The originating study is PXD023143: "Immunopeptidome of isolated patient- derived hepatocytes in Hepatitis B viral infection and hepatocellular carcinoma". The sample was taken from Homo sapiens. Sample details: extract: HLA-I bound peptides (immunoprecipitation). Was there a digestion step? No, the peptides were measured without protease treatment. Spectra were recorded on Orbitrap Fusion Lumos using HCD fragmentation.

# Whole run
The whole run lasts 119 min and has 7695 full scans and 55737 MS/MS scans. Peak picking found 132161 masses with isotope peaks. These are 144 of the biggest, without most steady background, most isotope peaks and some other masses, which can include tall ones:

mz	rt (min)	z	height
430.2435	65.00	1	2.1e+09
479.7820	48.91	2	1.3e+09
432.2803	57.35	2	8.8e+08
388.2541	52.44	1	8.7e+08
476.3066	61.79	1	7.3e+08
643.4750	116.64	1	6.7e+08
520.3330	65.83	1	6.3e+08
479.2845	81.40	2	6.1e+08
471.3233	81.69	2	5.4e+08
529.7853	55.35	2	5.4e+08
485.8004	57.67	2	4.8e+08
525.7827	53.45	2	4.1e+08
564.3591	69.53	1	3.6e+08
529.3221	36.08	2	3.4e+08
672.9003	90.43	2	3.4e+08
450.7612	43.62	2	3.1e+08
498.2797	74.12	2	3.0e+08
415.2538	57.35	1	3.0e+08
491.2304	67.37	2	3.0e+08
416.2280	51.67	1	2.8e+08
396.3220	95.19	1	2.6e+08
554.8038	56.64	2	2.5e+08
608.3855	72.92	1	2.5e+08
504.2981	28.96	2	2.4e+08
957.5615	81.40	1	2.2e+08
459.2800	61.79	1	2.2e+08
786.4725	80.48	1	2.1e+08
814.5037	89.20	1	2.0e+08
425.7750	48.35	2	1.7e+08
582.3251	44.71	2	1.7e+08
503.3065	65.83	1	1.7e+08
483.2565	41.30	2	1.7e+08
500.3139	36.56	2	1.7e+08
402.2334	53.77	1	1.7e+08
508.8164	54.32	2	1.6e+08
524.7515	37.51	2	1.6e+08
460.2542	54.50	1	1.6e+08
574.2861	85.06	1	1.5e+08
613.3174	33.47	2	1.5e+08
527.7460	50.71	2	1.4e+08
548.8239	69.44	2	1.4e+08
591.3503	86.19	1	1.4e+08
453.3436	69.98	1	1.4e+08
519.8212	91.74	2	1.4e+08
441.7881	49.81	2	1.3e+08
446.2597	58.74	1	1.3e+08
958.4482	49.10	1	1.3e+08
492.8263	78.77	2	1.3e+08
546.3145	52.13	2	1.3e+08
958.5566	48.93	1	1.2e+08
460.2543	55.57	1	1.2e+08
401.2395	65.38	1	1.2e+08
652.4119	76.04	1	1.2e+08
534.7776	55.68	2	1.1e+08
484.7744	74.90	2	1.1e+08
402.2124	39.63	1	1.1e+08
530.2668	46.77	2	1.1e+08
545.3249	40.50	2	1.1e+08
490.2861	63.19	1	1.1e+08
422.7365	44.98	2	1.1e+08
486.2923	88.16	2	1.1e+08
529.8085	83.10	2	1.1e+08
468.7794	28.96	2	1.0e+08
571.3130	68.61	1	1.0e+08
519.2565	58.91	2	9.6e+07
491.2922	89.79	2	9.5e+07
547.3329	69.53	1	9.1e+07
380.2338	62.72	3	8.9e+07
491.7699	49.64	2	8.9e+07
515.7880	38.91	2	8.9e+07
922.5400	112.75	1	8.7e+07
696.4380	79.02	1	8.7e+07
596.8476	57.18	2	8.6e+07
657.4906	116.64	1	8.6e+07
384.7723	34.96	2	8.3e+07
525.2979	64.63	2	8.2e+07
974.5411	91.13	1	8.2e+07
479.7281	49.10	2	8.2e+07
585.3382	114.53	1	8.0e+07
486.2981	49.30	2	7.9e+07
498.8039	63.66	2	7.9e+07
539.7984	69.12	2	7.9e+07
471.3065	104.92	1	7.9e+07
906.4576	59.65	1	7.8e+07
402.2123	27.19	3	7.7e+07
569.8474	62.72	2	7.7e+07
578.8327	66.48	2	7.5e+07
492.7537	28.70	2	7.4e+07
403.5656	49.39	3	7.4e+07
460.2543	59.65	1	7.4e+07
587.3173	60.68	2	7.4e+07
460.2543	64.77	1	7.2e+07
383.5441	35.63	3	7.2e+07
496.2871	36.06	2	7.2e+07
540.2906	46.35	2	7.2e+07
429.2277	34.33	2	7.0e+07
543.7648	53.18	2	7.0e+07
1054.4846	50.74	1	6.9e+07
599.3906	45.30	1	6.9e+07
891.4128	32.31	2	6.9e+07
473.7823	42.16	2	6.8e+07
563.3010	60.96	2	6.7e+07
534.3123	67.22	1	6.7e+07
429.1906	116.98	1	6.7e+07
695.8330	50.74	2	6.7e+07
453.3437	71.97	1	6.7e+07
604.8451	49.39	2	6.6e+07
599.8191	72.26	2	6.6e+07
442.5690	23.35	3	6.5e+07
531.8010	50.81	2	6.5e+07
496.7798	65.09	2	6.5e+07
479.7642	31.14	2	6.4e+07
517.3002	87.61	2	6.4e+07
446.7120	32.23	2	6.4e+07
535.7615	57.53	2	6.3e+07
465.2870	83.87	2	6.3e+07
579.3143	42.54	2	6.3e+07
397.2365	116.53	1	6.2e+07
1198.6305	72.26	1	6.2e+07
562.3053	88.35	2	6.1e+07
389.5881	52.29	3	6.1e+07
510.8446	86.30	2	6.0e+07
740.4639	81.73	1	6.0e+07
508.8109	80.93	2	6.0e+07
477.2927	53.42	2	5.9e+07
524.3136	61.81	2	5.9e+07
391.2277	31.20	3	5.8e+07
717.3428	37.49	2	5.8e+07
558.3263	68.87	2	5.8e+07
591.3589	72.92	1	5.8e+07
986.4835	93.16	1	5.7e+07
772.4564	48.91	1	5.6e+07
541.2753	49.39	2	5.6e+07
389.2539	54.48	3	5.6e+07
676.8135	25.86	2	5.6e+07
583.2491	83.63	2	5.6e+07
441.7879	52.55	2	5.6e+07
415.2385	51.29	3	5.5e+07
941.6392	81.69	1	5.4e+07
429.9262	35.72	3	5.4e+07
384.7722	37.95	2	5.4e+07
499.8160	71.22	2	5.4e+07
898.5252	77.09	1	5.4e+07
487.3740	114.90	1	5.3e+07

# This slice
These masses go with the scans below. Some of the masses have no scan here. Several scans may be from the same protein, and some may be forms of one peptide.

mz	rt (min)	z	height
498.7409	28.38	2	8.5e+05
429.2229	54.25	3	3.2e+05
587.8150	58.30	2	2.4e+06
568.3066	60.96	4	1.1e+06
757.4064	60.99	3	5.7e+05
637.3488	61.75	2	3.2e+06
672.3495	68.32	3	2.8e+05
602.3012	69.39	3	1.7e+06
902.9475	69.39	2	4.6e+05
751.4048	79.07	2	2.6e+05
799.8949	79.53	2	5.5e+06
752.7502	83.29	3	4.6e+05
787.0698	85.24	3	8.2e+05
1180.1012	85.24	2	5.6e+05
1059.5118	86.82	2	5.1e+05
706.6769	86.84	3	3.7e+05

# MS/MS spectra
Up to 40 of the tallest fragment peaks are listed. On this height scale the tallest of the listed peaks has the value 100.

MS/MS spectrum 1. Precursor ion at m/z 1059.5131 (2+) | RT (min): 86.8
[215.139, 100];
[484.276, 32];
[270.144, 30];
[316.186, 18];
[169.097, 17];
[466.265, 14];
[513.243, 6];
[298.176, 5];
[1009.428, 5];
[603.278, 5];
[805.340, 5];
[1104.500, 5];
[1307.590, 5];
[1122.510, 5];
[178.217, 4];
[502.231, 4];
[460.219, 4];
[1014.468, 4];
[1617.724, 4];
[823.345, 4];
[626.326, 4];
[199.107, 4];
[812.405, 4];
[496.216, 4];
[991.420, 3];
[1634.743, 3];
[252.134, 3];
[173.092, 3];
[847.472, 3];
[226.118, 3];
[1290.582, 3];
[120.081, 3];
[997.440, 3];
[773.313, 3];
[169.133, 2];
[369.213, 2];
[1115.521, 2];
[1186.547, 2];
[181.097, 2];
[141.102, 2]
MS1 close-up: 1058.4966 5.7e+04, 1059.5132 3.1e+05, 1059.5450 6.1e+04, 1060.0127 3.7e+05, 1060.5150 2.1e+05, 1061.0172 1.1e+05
Sequences that fit: {"FATEATSDWLNANNVPATPV": "90%"}
Assigned peaks: imm. F (120.081); int PA-CO (141.102); int PA (169.097); int AT (173.092); int TP-H2O (181.097); int TP (199.107); y_2 (215.139); int PAT-H2O (252.134); int PAT (270.144); y_3-H2O (298.176); y_3 (316.186); y_4-H2O (369.213); y_5-H2O (466.265); y_5 (484.276); b_5-H2O (502.231); b_6-H2O (603.278); b_8-H2O (805.340); b_8 (823.345); b_9-H2O (991.420); b_9 (1009.428); b_10-H2O (1104.500); b_10 (1122.510); b_12 (1307.590); b_15-NH3 (1617.724); b_15 (1634.743)

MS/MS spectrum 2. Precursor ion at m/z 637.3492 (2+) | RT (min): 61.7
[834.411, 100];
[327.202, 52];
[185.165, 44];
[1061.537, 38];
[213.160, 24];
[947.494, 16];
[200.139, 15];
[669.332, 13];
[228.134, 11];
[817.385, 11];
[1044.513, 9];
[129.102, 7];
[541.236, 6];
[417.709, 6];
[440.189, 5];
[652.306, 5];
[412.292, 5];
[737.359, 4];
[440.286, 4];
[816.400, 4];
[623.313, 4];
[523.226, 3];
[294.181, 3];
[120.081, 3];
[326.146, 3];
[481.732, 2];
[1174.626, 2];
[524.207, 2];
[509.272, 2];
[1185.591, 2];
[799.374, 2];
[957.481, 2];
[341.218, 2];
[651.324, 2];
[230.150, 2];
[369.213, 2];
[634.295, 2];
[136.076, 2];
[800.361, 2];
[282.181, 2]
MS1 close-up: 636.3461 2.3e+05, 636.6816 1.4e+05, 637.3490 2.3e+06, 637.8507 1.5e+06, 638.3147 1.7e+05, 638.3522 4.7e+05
Sequences that fit: {"VINLPNNNTKF": "99%"}
Assigned peaks: imm. F (120.081); a_2 (185.165); int IN-CO (200.139); b_2 (213.160); int IN (228.134); int TK (230.150); y_2 (294.181); int PNN (326.146); b_3 (327.202); int INL (341.218); a_4 (412.292); y_7 2+ (417.709); int PNNN (440.189); b_4 (440.286); y_4 (509.272); int PNNNT (541.236); y_5 (623.313); int PNNNTK (669.332); y_6 (737.359); y_7-H2O (816.400); y_7-NH3 (817.385); y_7 (834.411); y_8 (947.494); y_9-NH3 (1044.513); y_9 (1061.537); y_10 (1174.626)

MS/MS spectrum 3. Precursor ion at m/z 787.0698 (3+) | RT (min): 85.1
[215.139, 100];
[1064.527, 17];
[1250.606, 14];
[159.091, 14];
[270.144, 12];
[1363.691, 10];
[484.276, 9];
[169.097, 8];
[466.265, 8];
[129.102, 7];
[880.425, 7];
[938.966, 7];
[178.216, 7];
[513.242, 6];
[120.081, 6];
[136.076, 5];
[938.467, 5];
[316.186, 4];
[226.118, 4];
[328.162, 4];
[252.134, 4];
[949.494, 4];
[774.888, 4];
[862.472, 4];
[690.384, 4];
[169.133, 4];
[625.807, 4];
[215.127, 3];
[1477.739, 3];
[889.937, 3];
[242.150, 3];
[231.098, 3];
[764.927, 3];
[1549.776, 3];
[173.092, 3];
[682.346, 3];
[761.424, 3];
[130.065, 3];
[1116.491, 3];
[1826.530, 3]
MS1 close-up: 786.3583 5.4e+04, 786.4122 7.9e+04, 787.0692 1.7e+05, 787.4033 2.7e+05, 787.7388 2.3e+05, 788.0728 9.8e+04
Against scan 1, the neutral mass is about 241.18 Da heavier. The peaks in common include scan 1's y_2, y_3 and y_5. Shifted by that mass: that scan's b_8 to 1064.527 (b_10 here), b_9 to 1250.606 (b_11 here), b_10 to 1363.691 (b_12 here).
Sequences that fit: {"KLFATEATSDWLNANNVPATPV": "99%"}
Assigned peaks: imm. F (120.081); imm. W (159.091); int PA (169.097); int AT (173.092); y_2 (215.139); int TE (231.098); int PAT-H2O (252.134); int PAT (270.144); y_3 (316.186); int NNV (328.162); y_5-H2O (466.265); y_5 (484.276); b_11 2+ (625.807); b_12 2+ (682.346); b_6 (690.384); b_7 (761.424); b_14 2+ (774.888); b_8 (862.472); b_16-NH3 2+ (880.425); b_17 2+ (938.467); b_17 2+ M+1 (938.966); b_9 (949.494); b_10 (1064.527); b_11 (1250.606); b_12 (1363.691); b_13 (1477.739)

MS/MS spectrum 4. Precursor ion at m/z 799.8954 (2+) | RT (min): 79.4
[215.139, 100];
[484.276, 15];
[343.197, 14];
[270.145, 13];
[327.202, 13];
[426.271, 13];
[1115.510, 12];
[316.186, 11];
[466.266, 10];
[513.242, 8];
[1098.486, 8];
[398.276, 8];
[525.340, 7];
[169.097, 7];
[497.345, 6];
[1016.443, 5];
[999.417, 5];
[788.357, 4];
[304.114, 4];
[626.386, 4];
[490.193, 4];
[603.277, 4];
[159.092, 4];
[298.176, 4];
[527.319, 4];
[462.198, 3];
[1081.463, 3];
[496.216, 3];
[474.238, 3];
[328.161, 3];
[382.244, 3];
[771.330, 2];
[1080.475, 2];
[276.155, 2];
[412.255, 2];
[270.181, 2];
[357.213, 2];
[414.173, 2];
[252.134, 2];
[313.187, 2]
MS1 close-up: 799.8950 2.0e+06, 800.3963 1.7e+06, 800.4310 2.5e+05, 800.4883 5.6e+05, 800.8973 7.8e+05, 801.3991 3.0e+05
Compared with scan 1, this peptide measures about 519.24 Da lighter. Shared peaks include that scan's y_2, y_3 and y_5. Shifted by that mass: scan 1's b_8 to 304.114 (b_3 here), b_9 to 490.193 (b_4 here), b_10 to 603.277 (b_5 here), b_12 to 788.357 (b_7 here), b_15 to 1115.510 (b_10 here).
Sequences that fit: {"TSDWLNANNVPATPV": "99%"}
Assigned peaks: imm. W (159.092); int PA (169.097); y_2 (215.139); int PAT-H2O (252.134); int PAT (270.145); y_3-H2O (298.176); b_3 (304.114); y_3 (316.186); int NNV (328.161); int NANN (414.173); a_4 (462.198); y_5-H2O (466.266); y_5 (484.276); b_4 (490.193); b_5 (603.277); b_7-NH3 (771.330); b_7 (788.357); b_9-NH3 (999.417); b_9 (1016.443); b_10-NH3 (1098.486); b_10 (1115.510)

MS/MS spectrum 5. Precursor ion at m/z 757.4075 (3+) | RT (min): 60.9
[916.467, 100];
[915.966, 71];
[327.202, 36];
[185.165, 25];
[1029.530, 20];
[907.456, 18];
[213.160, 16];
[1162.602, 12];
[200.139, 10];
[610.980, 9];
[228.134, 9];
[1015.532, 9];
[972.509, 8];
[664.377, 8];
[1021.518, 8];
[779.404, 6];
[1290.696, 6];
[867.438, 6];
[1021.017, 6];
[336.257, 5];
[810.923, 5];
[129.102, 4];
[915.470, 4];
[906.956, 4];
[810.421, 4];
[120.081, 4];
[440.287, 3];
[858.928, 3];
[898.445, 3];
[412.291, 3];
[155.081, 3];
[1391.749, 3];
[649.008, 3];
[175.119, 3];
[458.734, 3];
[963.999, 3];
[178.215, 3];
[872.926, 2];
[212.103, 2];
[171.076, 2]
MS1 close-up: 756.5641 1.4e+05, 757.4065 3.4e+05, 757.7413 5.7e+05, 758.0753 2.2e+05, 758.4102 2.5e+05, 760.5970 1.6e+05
Compared with scan 2, the neutral mass is about 996.52 Da heavier. The peaks in common include scan 2's b_2, b_3 and b_4. Moved by the same mass, divided by the ion's charge: that scan's y_2 to 1290.696 (y_10 here), y_7 2+ to 915.966 (y_15 2+ here).
Sequences that fit: {"VINLPNNNTKFVHDNYVIR": "99%"}
Assigned peaks: imm. F (120.081); y_1 (175.119); a_2 (185.165); int IN-CO (200.139); int PN (212.103); b_2 (213.160); int IN (228.134); b_3 (327.202); a_4 (412.291); b_4 (440.287); y_7 2+ (458.734); y_5 (664.377); y_6 (779.404); y_13 2+ (810.421); y_13 2+ M+1 (810.923); y_14-NH3 2+ (858.928); y_14 2+ (867.438); y_7-H2O (898.445); y_15-H2O 2+ (906.956); y_15-NH3 2+ (907.456); y_15 2+ (915.966); y_7 (916.467); y_16-NH3 2+ (963.999); y_16 2+ (972.509); y_8 (1015.532); y_17-NH3 2+ (1021.017); y_17-NH3 2+ M+1 (1021.518); y_17 2+ (1029.530); y_9 (1162.602); y_10 (1290.696); y_11 (1391.749)

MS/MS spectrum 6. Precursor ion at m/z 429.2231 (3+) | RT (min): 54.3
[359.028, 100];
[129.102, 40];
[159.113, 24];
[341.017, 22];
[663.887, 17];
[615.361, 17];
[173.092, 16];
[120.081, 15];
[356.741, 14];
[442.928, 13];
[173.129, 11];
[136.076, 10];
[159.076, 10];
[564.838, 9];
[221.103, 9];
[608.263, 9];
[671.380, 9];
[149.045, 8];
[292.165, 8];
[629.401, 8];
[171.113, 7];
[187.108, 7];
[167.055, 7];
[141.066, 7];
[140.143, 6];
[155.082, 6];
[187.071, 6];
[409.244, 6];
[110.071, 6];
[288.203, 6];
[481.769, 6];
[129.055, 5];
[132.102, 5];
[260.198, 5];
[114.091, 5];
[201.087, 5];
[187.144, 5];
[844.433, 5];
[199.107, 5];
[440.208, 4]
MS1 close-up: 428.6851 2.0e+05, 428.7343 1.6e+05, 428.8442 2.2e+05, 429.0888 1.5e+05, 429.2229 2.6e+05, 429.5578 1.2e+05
Sequences that fit: {"AEQLHNEGFKL": "90%"}
Assigned peaks: imm. H (110.071); y_1-H2O (114.091); imm. F (120.081); y_1 (132.102); a_2 (173.092); b_2 (201.087); y_2 (260.198); b_8 2+ (440.208); y_7 (844.433)

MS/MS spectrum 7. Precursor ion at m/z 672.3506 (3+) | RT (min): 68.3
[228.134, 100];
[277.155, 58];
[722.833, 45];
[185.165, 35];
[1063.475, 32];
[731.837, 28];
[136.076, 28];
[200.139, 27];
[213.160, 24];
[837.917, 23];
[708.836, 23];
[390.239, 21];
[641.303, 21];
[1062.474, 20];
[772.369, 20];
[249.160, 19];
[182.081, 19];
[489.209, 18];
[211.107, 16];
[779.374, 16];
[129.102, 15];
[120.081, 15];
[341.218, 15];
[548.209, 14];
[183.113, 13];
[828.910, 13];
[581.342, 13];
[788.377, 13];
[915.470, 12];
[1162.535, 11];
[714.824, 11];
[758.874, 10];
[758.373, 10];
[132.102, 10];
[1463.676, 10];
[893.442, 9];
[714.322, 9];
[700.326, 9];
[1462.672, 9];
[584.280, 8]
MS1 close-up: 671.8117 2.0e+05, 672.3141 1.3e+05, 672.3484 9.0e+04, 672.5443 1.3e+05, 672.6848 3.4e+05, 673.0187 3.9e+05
Sequences that fit: {"LVINLPNNNTKFVHDNY": "90%"}
Assigned peaks: imm. F (120.081); imm. Y (136.076); y_1 (182.081); a_2 (185.165); b_2 (213.160); int INL (341.218); y_4 (548.209); y_12-H2O 2+ (722.833); y_12 2+ (731.837); y_13-H2O 2+ (779.374); y_13 2+ (788.377); y_12 (1462.672); y_12 M+1 (1463.676)

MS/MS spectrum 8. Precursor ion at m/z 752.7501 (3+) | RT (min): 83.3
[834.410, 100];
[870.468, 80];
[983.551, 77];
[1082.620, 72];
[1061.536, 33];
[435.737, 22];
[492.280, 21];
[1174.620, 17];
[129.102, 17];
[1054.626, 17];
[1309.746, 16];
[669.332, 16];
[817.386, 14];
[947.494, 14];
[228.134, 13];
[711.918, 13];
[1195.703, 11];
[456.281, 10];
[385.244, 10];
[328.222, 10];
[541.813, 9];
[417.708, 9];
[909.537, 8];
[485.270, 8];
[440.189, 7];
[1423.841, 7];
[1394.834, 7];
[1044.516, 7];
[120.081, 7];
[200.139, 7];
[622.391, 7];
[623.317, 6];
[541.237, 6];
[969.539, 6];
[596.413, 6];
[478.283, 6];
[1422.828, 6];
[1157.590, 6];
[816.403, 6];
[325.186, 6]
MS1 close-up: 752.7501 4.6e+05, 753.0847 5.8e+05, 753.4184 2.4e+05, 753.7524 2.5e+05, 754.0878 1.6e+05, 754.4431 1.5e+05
Compared with scan 2, this peptide measures about 982.54 Da heavier. Recurring here: that scan's y_5, y_7, y_7 2+, y_8, y_9 and y_10. Shifted by that mass: scan 2's b_2 to 1195.703 (b_11 here), b_3 to 1309.746 (b_12 here), b_4 to 1422.828 (b_13 here).
Sequences that fit: {"LIRDGSIDLVINLPNNNTKF": "90%"}
Assigned peaks: imm. F (120.081); int IN-CO (200.139); int IN (228.134); int NLP (325.186); y_7 2+ (417.708); b_8 2+ (435.737); int PNNN (440.189); b_9 2+ (492.280); int PNNNT (541.237); b_10 2+ (541.813); y_5 (623.317); int PNNNTK (669.332); b_13 2+ (711.918); y_7-H2O (816.403); y_7-NH3 (817.386); y_7 (834.410); b_8 (870.468); y_8 (947.494); b_9 (983.551); y_9-NH3 (1044.516); a_10 (1054.626); y_9 (1061.536); b_10 (1082.620); y_10-NH3 (1157.590); y_10 (1174.620); b_11 (1195.703); b_12 (1309.746); a_13 (1394.834); b_13 (1422.828); b_13 M+1 (1423.841)

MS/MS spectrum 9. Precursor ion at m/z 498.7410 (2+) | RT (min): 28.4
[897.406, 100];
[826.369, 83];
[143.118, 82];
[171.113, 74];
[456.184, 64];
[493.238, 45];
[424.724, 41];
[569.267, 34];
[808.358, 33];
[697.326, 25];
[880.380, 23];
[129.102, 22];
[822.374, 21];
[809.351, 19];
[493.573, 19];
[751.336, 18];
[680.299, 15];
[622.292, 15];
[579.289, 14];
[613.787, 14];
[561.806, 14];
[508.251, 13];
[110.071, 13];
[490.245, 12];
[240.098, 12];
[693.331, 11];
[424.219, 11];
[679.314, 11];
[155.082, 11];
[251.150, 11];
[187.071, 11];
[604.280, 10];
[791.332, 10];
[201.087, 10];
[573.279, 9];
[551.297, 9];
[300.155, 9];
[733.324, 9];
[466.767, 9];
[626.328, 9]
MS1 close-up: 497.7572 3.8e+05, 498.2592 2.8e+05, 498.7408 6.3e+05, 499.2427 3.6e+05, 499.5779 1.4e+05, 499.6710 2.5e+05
Sequences that fit: {"VAEQLHNEG": "99%"}
Assigned peaks: imm. H (110.071); a_2 (143.118); b_2 (171.113); y_2-H2O (187.071); int AE (201.087); int LH (251.150); b_3 (300.155); y_4 (456.184); int EQLH (508.251); y_5 (569.267); y_6-H2O (679.314); y_6-NH3 (680.299); y_6 (697.326); y_7-H2O (808.358); y_7 (826.369); y_8-NH3 (880.380); y_8 (897.406)

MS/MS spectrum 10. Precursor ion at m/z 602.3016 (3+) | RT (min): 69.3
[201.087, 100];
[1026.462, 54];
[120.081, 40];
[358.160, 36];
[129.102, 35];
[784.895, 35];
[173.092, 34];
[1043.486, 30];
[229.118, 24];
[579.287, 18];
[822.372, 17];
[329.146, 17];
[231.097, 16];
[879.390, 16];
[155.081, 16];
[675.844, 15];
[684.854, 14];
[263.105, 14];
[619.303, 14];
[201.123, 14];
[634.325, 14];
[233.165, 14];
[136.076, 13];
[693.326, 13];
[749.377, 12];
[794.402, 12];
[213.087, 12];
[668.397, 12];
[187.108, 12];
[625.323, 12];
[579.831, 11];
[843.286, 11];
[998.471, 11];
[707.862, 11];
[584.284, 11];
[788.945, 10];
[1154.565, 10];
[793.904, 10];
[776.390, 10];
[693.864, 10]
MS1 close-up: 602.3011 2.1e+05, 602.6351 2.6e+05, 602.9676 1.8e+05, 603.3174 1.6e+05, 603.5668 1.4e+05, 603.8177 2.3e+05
Sequences that fit: {"AEQLHNEGFKLFATEA": "99%"}
Assigned peaks: imm. F (120.081); a_2 (173.092); b_2 (201.087); int TE-H2O (213.087); int TE (231.097); b_3 (329.146); b_5 (579.287); b_11-H2O 2+ (625.323); b_11 2+ (634.325); b_6 (693.326); b_12 2+ (707.862); b_14-H2O 2+ (784.895); b_14 2+ (793.904); y_14-NH3 2+ (794.402); b_7 (822.372); b_8 (879.390); a_9 (998.471); b_9 (1026.462); b_10 (1154.565)

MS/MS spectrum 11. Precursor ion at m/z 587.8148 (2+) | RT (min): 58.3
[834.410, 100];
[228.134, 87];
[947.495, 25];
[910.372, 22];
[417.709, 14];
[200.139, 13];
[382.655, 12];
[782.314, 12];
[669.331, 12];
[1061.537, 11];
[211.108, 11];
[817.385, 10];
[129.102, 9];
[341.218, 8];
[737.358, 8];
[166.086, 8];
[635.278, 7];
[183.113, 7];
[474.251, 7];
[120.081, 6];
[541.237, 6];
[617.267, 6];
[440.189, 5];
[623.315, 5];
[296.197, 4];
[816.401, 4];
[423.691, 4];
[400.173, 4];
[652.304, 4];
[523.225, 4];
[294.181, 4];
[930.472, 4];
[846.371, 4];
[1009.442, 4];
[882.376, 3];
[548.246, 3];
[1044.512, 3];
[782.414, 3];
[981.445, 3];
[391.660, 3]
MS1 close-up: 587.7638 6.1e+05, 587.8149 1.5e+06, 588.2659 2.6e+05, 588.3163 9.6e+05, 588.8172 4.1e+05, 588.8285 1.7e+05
Against scan 2, the neutral mass is about 99.07 Da lighter. Recurring here: scan 2's y_2, y_5, y_6, y_7, y_7 2+, y_8 and y_9. Moved by the same mass: scan 2's b_3 to 228.134 (b_2 here), b_4 to 341.218 (b_3 here).
Sequences that fit: {"INLPNNNTKF": "99%"}
Assigned peaks: imm. F (120.081); y_1 (166.086); a_2 (200.139); b_2-NH3 (211.108); b_2 (228.134); y_2 (294.181); b_3 (341.218); y_7 2+ (417.709); int PNNN (440.189); y_8 2+ (474.251); int PNNNT (541.237); y_5 (623.315); int PNNNTK (669.331); y_6 (737.358); y_7-H2O (816.401); y_7-NH3 (817.385); y_7 (834.410); y_8-NH3 (930.472); y_8 (947.495); y_9-NH3 (1044.512); y_9 (1061.537)
Probable second peptide in the scan: RFDESM[+15.9949]QVF, 2+, precursor 587.76. Ions: b_4 (548.246); b_5 (635.278); b_6 (782.314); b_7 (910.372); b_8 (1009.442)

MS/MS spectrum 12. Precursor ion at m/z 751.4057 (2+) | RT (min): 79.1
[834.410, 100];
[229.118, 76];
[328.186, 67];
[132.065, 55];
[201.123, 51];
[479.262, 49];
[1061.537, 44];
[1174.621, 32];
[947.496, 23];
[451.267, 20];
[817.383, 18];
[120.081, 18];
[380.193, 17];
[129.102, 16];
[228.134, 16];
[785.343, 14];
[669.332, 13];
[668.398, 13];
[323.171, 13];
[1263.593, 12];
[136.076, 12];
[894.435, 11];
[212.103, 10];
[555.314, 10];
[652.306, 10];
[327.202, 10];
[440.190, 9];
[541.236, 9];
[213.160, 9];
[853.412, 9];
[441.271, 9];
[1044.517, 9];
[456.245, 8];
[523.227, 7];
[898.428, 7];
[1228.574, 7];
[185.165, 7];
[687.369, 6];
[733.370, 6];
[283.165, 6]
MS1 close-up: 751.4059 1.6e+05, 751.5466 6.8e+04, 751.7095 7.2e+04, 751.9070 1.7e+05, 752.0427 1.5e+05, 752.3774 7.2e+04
Against scan 2, this peptide measures about 228.11 Da heavier. Recurring here: that scan's y_7, y_8, y_9 and y_10. Moved by the same mass: that scan's b_2 to 441.271 (b_4 here), b_3 to 555.314 (b_5 here), b_4 to 668.398 (b_6 here).
Sequences that fit: {"DLVINLPNNNTKF": "90%"}
Assigned peaks: imm. F (120.081); int LV-CO (185.165); a_2 (201.123); int PN (212.103); int LV (213.160); int IN (228.134); b_2 (229.118); int VIN (327.202); b_3 (328.186); int PNNN (440.190); b_4 (441.271); int PNNNT (541.236); b_5 (555.314); b_6 (668.398); int PNNNTK (669.332); y_7-NH3 (817.383); y_7 (834.410); y_8 (947.496); y_9-NH3 (1044.517); y_9 (1061.537); y_10 (1174.621)

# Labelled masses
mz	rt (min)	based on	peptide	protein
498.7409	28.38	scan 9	VAEQLHNEG	CPS1
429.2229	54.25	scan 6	AEQLHNEGFKL	CPS1
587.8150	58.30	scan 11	INLPNNNTKF	CPS1
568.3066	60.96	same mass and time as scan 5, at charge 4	VINLPNNNTKFVHDNYVIR	CPS1
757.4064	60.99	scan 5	VINLPNNNTKFVHDNYVIR	CPS1
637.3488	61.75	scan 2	VINLPNNNTKF	CPS1
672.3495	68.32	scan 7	LVINLPNNNTKFVHDNY	CPS1
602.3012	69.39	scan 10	AEQLHNEGFKLFATEA	CPS1
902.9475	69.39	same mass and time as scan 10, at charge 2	AEQLHNEGFKLFATEA	CPS1
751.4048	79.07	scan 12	DLVINLPNNNTKF	CPS1
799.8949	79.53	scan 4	TSDWLNANNVPATPV	CPS1
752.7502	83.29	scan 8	LIRDGSIDLVINLPNNNTKF	CPS1
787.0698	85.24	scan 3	KLFATEATSDWLNANNVPATPV	CPS1
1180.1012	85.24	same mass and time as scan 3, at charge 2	KLFATEATSDWLNANNVPATPV	CPS1
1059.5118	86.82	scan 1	FATEATSDWLNANNVPATPV	CPS1
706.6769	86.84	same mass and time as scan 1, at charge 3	FATEATSDWLNANNVPATPV	CPS1

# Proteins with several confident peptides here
- Scans 1, 2, 3, 4, 5, 6, 7, 8, 9, 10, 11 and 12: 12 peptides of Carbamoyl-phosphate synthase [ammonia], mitochondrial (CPS1, P31327). These scans cover residues 1377-1408 and 1426-1453 of its 1500 residues.